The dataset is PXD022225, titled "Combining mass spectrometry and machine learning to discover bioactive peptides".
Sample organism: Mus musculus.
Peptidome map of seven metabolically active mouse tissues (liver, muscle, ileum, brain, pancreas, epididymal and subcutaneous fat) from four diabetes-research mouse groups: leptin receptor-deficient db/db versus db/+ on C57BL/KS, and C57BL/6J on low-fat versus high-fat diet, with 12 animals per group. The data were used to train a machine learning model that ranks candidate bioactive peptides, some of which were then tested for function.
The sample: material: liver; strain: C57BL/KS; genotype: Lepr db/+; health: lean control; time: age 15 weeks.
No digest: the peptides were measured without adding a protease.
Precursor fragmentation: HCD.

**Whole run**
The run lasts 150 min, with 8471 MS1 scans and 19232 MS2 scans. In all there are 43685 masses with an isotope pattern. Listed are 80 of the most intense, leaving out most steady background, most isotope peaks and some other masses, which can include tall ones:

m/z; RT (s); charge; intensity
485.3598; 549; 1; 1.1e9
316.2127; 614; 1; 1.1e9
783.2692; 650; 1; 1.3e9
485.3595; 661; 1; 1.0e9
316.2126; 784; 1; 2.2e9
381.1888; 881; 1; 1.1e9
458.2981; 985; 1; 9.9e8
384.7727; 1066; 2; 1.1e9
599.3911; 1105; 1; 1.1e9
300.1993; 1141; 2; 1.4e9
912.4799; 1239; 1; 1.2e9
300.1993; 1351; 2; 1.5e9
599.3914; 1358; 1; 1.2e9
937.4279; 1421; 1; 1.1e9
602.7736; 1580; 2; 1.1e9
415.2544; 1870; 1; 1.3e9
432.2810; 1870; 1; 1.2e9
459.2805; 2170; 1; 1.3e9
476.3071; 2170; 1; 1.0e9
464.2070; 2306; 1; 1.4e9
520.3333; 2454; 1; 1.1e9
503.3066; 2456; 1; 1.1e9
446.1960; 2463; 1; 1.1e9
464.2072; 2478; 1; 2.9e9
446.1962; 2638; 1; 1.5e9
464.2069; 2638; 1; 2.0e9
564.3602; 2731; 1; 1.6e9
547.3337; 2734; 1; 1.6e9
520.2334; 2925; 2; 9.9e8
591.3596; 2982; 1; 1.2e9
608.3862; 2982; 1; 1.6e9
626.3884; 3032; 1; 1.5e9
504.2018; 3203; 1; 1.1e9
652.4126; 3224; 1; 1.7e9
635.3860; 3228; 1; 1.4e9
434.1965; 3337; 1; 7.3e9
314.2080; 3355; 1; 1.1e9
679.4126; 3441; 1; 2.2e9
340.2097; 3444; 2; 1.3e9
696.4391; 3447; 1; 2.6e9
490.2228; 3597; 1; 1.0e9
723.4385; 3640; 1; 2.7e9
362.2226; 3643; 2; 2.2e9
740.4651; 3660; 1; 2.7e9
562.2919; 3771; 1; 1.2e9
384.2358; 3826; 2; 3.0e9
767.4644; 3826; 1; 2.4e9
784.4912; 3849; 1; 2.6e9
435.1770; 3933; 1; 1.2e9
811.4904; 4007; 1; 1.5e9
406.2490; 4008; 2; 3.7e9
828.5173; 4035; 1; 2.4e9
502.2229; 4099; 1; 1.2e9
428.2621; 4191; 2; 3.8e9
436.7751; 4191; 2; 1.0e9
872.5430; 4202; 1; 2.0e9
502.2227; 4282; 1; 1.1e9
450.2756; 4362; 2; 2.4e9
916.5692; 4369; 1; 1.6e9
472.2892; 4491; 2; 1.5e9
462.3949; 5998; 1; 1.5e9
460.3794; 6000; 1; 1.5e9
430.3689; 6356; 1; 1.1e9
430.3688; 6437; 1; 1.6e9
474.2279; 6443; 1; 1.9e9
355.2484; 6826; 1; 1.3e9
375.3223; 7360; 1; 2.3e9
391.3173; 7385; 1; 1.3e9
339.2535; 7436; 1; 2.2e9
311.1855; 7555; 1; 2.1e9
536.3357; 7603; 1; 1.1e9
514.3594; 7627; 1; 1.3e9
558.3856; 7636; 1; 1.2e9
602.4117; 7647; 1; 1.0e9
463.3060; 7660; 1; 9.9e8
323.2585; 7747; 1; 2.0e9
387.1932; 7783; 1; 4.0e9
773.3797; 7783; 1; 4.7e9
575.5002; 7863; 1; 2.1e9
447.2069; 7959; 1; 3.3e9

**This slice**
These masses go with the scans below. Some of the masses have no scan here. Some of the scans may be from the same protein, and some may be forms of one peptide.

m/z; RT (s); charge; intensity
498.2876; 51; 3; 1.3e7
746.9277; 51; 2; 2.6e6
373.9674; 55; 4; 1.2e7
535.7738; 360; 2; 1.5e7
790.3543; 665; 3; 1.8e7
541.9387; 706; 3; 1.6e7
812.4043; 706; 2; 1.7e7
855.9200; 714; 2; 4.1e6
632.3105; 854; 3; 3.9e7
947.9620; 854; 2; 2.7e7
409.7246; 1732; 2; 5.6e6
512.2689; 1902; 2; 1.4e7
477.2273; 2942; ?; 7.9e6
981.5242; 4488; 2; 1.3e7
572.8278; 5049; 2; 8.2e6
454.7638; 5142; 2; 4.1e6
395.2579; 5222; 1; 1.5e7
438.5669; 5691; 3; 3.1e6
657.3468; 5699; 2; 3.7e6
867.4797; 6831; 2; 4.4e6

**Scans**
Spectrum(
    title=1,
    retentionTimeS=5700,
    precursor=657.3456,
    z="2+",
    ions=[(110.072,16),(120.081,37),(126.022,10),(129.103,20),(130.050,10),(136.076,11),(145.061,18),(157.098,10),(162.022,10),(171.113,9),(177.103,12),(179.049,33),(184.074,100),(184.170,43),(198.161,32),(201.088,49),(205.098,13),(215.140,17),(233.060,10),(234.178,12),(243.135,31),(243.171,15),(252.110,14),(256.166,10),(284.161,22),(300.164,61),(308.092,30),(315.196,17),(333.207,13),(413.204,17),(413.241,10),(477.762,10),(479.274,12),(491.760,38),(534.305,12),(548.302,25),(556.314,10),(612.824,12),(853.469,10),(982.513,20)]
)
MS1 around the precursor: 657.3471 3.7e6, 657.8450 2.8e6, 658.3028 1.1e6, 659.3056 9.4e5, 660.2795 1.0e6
Suggested sequence: GGHKVGLGFELEA, 99%
Protein: Non-selective voltage-gated ion channel VDAC3 (Vdac3, Q60931)
Peaks accounted for: {"y2-H2O": 201.088, "b10^2": 491.760, "imm(F)": 120.081, "b11^2": 548.302, "b10": 982.513, "imm(H)": 110.072, "b3": 252.110, "b5": 479.274, "b12^2": 612.824, "b9": 853.469}

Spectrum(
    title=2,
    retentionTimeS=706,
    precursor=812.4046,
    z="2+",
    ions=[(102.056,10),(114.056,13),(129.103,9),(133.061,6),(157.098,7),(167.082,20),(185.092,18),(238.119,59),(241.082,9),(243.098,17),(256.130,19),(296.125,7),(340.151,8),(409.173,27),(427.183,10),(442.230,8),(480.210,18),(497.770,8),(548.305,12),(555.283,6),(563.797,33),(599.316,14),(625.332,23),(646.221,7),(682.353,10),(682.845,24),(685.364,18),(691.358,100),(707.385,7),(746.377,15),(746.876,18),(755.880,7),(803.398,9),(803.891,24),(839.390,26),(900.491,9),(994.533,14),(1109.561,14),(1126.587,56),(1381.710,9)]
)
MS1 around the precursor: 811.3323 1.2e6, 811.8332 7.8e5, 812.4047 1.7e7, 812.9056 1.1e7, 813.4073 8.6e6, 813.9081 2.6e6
Suggested sequence: [+42.0106]-AEPSAPESKHKSSLN, 99%
Protein: Dolichyl-diphosphooligosaccharide--protein glycosyltransferase subunit STT3B (Stt3b, Q3TDQ1)
Peaks accounted for: {"y13^2": 691.358, "internal PSA-H2O": 238.119, "y10": 1126.587, "y10^2": 563.797, "b4-H2O": 409.173, "precursor-NH3^2": 803.891, "y13-NH3^2": 682.845, "internal PS-H2O": 167.082, "internal PSA": 256.130, "internal PS": 185.092, "b5-H2O": 480.210, "y6": 685.364, "y14-H2O^2": 746.876, "b2": 243.098, "b14^2": 746.377, "y10-NH3": 1109.561, "y11^2": 599.316, "b1": 114.056, "y5": 548.305, "b4": 427.183, "imm(E)": 102.056, "y13-H2O^2": 682.353, "precursor-H2O^2": 803.398, "y13": 1381.710, "y8": 900.491, "b3": 340.151, "internal PESK": 442.230, "y14^2": 755.880, "internal PESKHK": 707.385, "internal PS-CO": 157.098, "y10-NH3^2": 555.283, "y1": 133.061}

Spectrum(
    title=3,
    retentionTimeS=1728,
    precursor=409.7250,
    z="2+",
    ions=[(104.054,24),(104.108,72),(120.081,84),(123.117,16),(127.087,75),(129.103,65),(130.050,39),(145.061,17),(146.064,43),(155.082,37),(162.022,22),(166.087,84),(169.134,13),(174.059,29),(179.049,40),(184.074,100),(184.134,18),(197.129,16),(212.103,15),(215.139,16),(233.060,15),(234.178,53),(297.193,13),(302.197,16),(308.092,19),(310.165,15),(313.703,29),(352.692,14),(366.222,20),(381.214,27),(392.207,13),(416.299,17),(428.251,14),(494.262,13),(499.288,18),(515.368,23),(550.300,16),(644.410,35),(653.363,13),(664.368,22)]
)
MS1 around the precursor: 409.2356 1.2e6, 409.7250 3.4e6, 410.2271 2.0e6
Suggested sequence: GPGLKEAF, 99%
Protein: Filamin-B (Flnb, Q80X90)
Peaks accounted for: {"y1": 166.087, "imm(F)": 120.081, "a2": 127.087, "b2": 155.082, "y7^2": 381.214, "y6": 664.368, "b3": 212.103, "internal GLKE": 428.251, "y4": 494.262, "b7": 653.363}

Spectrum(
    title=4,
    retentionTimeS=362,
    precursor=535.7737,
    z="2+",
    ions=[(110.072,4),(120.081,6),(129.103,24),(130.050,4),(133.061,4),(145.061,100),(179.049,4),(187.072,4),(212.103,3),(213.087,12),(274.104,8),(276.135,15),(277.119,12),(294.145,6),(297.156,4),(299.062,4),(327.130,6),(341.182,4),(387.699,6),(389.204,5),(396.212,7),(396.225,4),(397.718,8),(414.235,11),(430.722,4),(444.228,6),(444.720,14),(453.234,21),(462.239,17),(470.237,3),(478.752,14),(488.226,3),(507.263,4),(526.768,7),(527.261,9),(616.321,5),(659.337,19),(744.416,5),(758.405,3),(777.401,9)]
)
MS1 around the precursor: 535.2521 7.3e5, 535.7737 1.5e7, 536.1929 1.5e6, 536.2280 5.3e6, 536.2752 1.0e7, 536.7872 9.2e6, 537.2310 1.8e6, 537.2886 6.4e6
Suggested sequence: GGPDKKGHQF, 99%
Protein: ATP-dependent RNA helicase DDX1 (Ddx1, Q91VR5)
Peaks accounted for: {"b9^2": 453.234, "y2-H2O": 276.135, "y8^2": 478.752, "b9-NH3^2": 444.720, "y2-NH3": 277.119, "b8": 777.401, "precursor-NH3^2": 527.261, "precursor-H2O^2": 526.768, "y2": 294.145, "b4": 327.130, "b9-H2O^2": 444.228, "imm(F)": 120.081, "b8^2": 389.204, "y5": 616.321, "y6": 744.416, "imm(H)": 110.072, "y9^2": 507.263, "internal PDK": 341.182, "b3": 212.103, "y4": 488.226, "y8-NH3^2": 470.237}

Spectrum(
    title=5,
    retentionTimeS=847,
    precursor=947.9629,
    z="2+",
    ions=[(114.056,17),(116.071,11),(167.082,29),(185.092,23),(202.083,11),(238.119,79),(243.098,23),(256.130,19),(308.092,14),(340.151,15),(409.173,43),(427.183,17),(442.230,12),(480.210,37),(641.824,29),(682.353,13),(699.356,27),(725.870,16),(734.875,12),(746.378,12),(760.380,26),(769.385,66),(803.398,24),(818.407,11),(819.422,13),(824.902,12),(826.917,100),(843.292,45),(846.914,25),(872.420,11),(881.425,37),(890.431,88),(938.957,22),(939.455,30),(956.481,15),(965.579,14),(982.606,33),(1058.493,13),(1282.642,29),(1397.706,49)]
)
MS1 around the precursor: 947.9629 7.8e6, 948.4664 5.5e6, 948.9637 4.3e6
Against scan 2, the neutral mass is about 271.12 Da heavier. Recurring here: that scan's b1, b2, b3, b4 and b14^2. Shifted by that mass, divided by the ion's charge: that scan's y5 to 819.422 (y8 here), y6 to 956.481 (y9 here), y10 to 1397.706 (y13 here), y10^2 to 699.356 (y13^2 here), y11^2 to 734.875 (y14^2 here).
Suggested sequence: [+42.0106]-AEPSAPESKHKSSLNSSP, 99%
Protein: Dolichyl-diphosphooligosaccharide--protein glycosyltransferase subunit STT3B (Stt3b, Q3TDQ1)
Peaks accounted for: {"y16^2": 826.917, "b17^2": 890.431, "internal PSA-H2O": 238.119, "y15-H2O^2": 769.385, "y13": 1397.706, "b4-H2O": 409.173, "b17-H2O^2": 881.425, "b5-H2O": 480.210, "precursor-H2O^2 13C": 939.455, "y12-H2O": 1282.642, "y12-H2O^2": 641.824, "y13^2": 699.356, "b16^2": 846.914, "b15^2": 803.398, "b2": 243.098, "y2-H2O": 185.092, "precursor-H2O^2": 938.957, "internal PSA": 256.130, "b4": 427.183, "b1": 114.056, "y14-H2O^2": 725.870, "b3": 340.151, "y9": 956.481, "b10-H2O": 1058.493, "y8": 819.422, "b14^2": 746.378, "internal PESK": 442.230, "y14^2": 734.875, "y16-NH3^2": 818.407, "y1": 116.071, "internal NS": 202.083}

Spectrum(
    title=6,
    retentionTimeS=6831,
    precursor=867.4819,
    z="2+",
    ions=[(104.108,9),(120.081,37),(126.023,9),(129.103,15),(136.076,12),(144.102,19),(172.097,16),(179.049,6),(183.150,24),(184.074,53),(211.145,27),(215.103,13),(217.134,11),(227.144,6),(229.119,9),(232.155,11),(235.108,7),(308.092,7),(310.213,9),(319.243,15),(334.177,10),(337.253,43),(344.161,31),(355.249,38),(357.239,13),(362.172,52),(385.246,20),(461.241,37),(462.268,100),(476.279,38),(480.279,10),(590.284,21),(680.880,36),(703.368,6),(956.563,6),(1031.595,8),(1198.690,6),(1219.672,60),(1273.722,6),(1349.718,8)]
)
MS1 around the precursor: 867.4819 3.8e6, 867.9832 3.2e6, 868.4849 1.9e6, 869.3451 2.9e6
Suggested sequence: [+42.0106]-ATFVELSTKAKMPLVG, 45%; or [+42.0106]-ATFVELSTKAKMPIVG, 45%
Protein: Aldo-keto reductase family 1 member B7 (Akr1b7, P21300) (or a close relative)
Fragments explained for the leading candidate: {"b3": 362.172, "imm(F)": 120.081, "b4": 461.241, "b3-H2O": 344.161, "b5": 590.284, "y4": 385.246, "b2": 215.103, "a3": 334.177, "internal PLV": 310.213, "b12": 1349.718, "y10": 1031.595, "y12": 1273.722, "b6": 703.368}

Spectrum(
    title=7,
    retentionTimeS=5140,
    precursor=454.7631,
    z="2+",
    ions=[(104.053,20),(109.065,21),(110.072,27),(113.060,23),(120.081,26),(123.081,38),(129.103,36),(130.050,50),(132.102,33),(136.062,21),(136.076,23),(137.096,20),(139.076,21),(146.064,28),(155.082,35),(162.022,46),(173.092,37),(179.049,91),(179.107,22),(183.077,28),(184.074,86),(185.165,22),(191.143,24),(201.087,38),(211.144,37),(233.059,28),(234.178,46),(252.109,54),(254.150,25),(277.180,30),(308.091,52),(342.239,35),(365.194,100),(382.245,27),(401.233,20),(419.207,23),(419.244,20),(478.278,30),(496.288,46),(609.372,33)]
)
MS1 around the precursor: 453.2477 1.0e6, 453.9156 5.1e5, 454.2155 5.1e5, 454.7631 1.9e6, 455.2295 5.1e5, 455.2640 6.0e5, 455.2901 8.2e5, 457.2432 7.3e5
Suggested sequence: unidentified

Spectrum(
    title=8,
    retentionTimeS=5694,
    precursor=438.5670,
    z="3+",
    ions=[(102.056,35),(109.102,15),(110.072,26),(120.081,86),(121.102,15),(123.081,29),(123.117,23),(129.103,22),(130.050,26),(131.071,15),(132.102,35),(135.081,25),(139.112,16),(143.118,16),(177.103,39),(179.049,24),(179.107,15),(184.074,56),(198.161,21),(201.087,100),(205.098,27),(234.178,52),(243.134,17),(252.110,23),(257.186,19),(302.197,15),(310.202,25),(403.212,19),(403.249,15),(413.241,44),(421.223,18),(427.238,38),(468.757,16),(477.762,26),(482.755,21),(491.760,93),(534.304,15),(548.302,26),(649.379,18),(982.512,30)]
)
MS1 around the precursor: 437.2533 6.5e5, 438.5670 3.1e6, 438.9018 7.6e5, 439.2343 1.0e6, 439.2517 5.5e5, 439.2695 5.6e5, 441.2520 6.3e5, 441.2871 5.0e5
Same neutral mass as scan 1, in a different charge state and at about the same time. The peaks in common include scan 1's b3, b10, b10^2 and b11^2.
Suggested sequence: GGHKVGLGFELEA, 90%
Protein: Non-selective voltage-gated ion channel VDAC3 (Vdac3, Q60931)
Peaks accounted for: {"y2-H2O": 201.087, "b10^2": 491.760, "imm(F)": 120.081, "b9^2": 427.238, "imm(E)": 102.056, "b10": 982.512, "imm(H)": 110.072, "b11^2": 548.302, "b3": 252.110, "b10-H2O^2": 482.755, "b7": 649.379}

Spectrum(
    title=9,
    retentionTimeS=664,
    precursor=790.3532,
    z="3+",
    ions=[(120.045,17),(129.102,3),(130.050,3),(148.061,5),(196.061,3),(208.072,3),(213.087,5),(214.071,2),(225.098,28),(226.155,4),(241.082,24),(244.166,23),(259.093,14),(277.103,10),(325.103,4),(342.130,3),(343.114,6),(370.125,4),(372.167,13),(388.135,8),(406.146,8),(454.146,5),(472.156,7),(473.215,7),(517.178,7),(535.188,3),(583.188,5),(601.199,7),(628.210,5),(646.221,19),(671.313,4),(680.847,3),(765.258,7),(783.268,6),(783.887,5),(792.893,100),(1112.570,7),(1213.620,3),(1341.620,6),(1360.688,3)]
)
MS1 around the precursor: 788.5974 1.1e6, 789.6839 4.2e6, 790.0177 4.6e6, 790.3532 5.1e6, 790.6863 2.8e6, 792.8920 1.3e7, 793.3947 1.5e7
Suggested sequence: not identified

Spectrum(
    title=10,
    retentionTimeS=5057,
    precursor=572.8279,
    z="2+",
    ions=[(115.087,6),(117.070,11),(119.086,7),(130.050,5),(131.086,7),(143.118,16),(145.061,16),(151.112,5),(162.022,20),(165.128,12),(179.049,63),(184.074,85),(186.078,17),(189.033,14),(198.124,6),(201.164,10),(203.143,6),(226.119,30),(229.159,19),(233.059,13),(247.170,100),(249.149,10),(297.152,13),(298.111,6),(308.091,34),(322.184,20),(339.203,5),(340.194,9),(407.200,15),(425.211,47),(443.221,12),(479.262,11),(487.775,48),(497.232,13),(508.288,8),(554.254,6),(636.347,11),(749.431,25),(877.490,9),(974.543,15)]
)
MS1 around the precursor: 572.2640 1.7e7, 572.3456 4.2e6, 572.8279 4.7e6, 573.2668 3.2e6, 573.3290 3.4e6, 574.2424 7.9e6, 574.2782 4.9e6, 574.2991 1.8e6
Suggested sequence: AVPQLQGYLR, 98%
Protein: Large ribosomal subunit protein eL6 (Rpl6, P47911)
Peaks accounted for: {"y8^2": 487.775, "y6": 749.431, "a2": 143.118, "y8": 974.543, "y8-NH3^2": 479.262, "y5": 636.347, "y7": 877.490, "y4": 508.288}

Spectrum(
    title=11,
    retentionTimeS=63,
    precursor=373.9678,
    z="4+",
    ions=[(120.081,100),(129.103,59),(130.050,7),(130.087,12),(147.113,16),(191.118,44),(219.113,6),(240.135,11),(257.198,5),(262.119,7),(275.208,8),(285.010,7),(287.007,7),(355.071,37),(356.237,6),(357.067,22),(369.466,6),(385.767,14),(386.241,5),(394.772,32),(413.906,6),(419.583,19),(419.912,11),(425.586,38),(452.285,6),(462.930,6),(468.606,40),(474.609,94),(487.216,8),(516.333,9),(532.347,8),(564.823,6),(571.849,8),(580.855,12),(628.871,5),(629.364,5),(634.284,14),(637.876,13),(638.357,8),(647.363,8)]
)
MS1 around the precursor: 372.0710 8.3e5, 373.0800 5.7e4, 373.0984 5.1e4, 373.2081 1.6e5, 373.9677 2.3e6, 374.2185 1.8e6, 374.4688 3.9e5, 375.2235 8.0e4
Suggested sequence: AFNEKDKKKEKK, 99%
Protein: Bax inhibitor 1 (Tmbim6, Q9D2C7)
Peaks accounted for: {"imm(F)": 120.081, "y11^3": 474.609, "y1-H2O": 129.103, "a2": 191.118, "y10^3": 425.586, "y6^2": 394.772, "y1": 147.113, "y6-H2O^2": 385.767, "y10^2": 637.876, "y9^2": 580.855, "y1-NH3": 130.087, "y8^2": 516.333, "y2": 275.208, "internal NEKD": 487.216, "y4": 532.347, "y9-H2O^2": 571.849, "internal FN": 262.119, "b2": 219.113, "precursor-H2O^4": 369.466, "y7^2": 452.285, "y2-H2O": 257.198, "y10-H2O^2": 628.871, "y10-NH3^2": 629.364, "y3-H2O": 386.241}

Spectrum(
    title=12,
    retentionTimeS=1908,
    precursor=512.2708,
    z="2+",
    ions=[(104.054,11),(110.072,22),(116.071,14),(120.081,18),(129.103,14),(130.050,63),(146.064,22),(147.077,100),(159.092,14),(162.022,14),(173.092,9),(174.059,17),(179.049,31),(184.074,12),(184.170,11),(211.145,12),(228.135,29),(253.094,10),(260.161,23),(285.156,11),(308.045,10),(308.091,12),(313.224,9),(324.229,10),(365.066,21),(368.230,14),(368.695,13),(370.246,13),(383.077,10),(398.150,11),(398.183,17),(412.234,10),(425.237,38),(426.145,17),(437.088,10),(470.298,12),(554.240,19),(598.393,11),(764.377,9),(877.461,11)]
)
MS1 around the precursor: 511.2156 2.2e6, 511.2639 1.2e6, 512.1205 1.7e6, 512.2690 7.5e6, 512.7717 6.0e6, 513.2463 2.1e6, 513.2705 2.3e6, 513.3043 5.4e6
Suggested sequence: [+42.0106]-MDHKPLLQ, 99%
Protein: Membrane protein BRI3 (Bri3, P28662)
Peaks accounted for: {"y1": 147.077, "y1-NH3": 130.050, "y2": 260.161, "a1": 146.064, "imm(H)": 110.072, "b4": 554.240, "b1": 174.059, "b3": 426.145, "y6^2": 368.230, "y4": 470.298, "internal PL": 211.145, "imm(M)": 104.054, "y5": 598.393, "a3": 398.150, "b7": 877.461, "internal PLL": 324.229, "internal DH": 253.094, "b6": 764.377}

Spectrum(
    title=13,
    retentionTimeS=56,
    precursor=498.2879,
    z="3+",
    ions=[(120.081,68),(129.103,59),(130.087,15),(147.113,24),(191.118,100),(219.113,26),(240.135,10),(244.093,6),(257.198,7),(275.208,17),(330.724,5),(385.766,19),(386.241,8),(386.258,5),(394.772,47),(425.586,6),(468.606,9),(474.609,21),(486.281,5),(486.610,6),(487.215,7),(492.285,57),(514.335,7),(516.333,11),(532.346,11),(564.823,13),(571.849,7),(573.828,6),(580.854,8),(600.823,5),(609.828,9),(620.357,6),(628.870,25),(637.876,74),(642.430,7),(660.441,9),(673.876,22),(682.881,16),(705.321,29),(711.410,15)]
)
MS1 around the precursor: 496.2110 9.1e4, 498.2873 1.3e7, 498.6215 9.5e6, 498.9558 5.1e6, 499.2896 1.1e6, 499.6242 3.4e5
Same neutral mass as scan 11, at another charge and at about the same time. The peaks in common include scan 11's y2, y4, y6^2, y8^2, y9^2, y10^2, y10^3 and y11^3.
Suggested sequence: AFNEKDKKKEKK, 99%
Protein: Bax inhibitor 1 (Tmbim6, Q9D2C7)
Peaks accounted for: {"a2": 191.118, "y10^2": 637.876, "imm(F)": 120.081, "y1-H2O": 129.103, "precursor-H2O^3": 492.285, "y6^2": 394.772, "b6": 705.321, "b2": 219.113, "y10-H2O^2": 628.870, "y1": 147.113, "b11^2": 673.876, "y11^3": 474.609, "y6-H2O^2": 385.766, "y2": 275.208, "y1-NH3": 130.087, "y11^2": 711.410, "y4": 532.346, "y8^2": 516.333, "b10^2": 609.828, "y5": 660.441, "y3-H2O": 386.241, "y9^2": 580.854, "y4-H2O": 514.335, "y9-H2O^2": 571.849, "y2-H2O": 257.198, "y5-H2O": 642.430, "internal NEKD": 487.215, "internal NE": 244.093, "y10^3": 425.586, "b10-H2O^2": 600.823, "y6-NH3^2": 386.258, "y5^2": 330.724}

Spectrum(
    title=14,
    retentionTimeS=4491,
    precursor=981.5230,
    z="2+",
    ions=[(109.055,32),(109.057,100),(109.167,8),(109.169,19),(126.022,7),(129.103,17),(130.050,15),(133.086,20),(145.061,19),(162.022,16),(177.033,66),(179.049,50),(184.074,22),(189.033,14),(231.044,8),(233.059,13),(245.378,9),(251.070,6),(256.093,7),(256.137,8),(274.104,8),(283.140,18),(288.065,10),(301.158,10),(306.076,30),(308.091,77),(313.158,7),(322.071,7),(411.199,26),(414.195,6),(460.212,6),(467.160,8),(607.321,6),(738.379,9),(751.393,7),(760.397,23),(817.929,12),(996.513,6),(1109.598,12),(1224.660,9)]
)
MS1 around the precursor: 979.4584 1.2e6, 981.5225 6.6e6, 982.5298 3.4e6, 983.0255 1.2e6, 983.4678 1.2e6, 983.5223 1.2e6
Suggested sequence: VDLPGQQPVSEQAQQKLP, 60%; or something unlisted, 40%
Protein: Alpha-2-antiplasmin (Serpinf2, Q61247), if the peptide is right
Peaks accounted for: {"y14-H2O^2": 760.397, "y15^2": 817.929, "y10-H2O": 1109.598, "y11": 1224.660, "b7": 738.379}

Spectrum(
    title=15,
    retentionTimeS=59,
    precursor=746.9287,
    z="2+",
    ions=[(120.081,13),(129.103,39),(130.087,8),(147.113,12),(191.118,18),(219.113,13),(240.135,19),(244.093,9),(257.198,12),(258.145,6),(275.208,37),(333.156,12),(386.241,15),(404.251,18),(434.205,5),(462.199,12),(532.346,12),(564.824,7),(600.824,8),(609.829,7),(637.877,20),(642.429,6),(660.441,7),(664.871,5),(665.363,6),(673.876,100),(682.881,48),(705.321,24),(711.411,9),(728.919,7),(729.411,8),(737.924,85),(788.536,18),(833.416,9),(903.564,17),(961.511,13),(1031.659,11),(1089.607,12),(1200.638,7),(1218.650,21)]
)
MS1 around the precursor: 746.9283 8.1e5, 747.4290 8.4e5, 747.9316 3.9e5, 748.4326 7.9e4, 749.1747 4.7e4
Same neutral mass as scan 11, at another charge and at about the same time. Shared peaks include scan 11's b2, y1, y2, y4 and y10^2.
Suggested sequence: AFNEKDKKKEKK, 99%
Protein: Bax inhibitor 1 (Tmbim6, Q9D2C7)
Peaks accounted for: {"b11^2": 673.876, "precursor-H2O^2": 737.924, "y1-H2O": 129.103, "y2": 275.208, "b6": 705.321, "b10": 1218.650, "y10^2": 637.877, "internal EK-H2O": 240.135, "a2": 191.118, "y6": 788.536, "y3": 404.251, "y7": 903.564, "y3-H2O": 386.241, "b8": 961.511, "imm(F)": 120.081, "b2": 219.113, "y4": 532.346, "b3": 333.156, "b9": 1089.607, "y2-H2O": 257.198, "y1": 147.113, "b4": 462.199, "y8": 1031.659, "b7": 833.416, "internal NE": 244.093, "y11^2": 711.411, "b10-H2O^2": 600.824, "y1-NH3": 130.087, "y5": 660.441, "b10-H2O": 1200.638, "b10^2": 609.829, "b11-NH3^2": 665.363, "y5-H2O": 642.429, "internal EK": 258.145, "a4": 434.205, "b11-H2O^2": 664.871}

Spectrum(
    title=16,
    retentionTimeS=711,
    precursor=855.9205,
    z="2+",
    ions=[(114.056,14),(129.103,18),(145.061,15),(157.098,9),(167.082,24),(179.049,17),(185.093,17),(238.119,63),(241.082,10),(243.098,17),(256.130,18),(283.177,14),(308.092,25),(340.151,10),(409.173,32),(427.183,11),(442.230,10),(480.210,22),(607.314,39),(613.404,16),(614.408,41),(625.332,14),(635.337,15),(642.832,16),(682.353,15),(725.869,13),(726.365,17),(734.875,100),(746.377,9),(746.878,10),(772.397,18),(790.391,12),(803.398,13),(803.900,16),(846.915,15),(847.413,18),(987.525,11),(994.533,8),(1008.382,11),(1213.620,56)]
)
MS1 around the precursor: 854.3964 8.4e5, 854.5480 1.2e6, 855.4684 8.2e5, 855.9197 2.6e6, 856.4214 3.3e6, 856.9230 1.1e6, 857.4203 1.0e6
Relative to scan 2, the neutral mass is about 87.03 Da heavier. Recurring here: scan 2's b1, b2, b3, b4 and b14^2. Moved by the same mass, divided by the ion's charge: that scan's y5 to 635.337 (y6 here), y6 to 772.397 (y7 here), y8 to 987.525 (y9 here), y10 to 1213.620 (y11 here), y10^2 to 607.314 (y11^2 here).
Suggested sequence: [+42.0106]-AEPSAPESKHKSSLNS, 99%
Protein: Dolichyl-diphosphooligosaccharide--protein glycosyltransferase subunit STT3B (Stt3b, Q3TDQ1)
Peaks accounted for: {"y14^2": 734.875, "internal PSA-H2O": 238.119, "y11": 1213.620, "y11^2": 607.314, "b4-H2O": 409.173, "internal PS-H2O": 167.082, "b5-H2O": 480.210, "precursor-NH3^2": 847.413, "internal PSA": 256.130, "y7": 772.397, "internal PS": 185.093, "y14-NH3^2": 726.365, "b2": 243.098, "y12^2": 642.832, "b15^2 13C": 803.900, "precursor-H2O^2": 846.915, "y6": 635.337, "b1": 114.056, "y14-H2O^2": 725.869, "b15^2": 803.398, "y15-H2O^2": 790.391, "b4": 427.183, "y9": 987.525, "b14^2 13C": 746.878, "b3": 340.151, "internal PESK": 442.230, "internal PS-CO": 157.098, "b14^2": 746.377}

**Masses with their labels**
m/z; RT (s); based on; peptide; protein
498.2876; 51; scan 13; AFNEKDKKKEKK; Tmbim6
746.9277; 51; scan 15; AFNEKDKKKEKK; Tmbim6
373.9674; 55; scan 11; AFNEKDKKKEKK; Tmbim6
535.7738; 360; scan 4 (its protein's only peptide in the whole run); GGPDKKGHQF; Ddx1 (rests on one peptide)
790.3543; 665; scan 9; unlabelled; -
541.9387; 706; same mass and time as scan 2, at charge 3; [+42.0106]-AEPSAPESKHKSSLN; Stt3b
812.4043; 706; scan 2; [+42.0106]-AEPSAPESKHKSSLN; Stt3b
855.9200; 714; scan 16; [+42.0106]-AEPSAPESKHKSSLNS; Stt3b
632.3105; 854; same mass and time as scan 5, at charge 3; [+42.0106]-AEPSAPESKHKSSLNSSP; Stt3b
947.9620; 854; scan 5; [+42.0106]-AEPSAPESKHKSSLNSSP; Stt3b
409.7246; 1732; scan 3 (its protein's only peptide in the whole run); GPGLKEAF; Flnb (rests on one peptide)
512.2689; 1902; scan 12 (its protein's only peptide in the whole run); [+42.0106]-MDHKPLLQ; Bri3 (rests on one peptide)
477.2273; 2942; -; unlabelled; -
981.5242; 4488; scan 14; VDLPGQQPVSEQAQQKLP (uncertain); Serpinf2, if the peptide is right
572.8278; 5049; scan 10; AVPQLQGYLR; Rpl6
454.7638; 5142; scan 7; unlabelled; -
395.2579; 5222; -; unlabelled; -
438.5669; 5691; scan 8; GGHKVGLGFELEA; Vdac3
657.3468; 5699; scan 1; GGHKVGLGFELEA; Vdac3
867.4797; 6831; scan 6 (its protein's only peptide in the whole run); [+42.0106]-ATFVELSTKAKMPLVG (I or L uncertain); Akr1b7 (or a close relative) (rests on one peptide)

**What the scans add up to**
- Scans 2, 5 and 16: 3 peptides of Dolichyl-diphosphooligosaccharide--protein glycosyltransferase subunit STT3B (Stt3b, Q3TDQ1). These scans cover residues 2-19 of its 823 residues.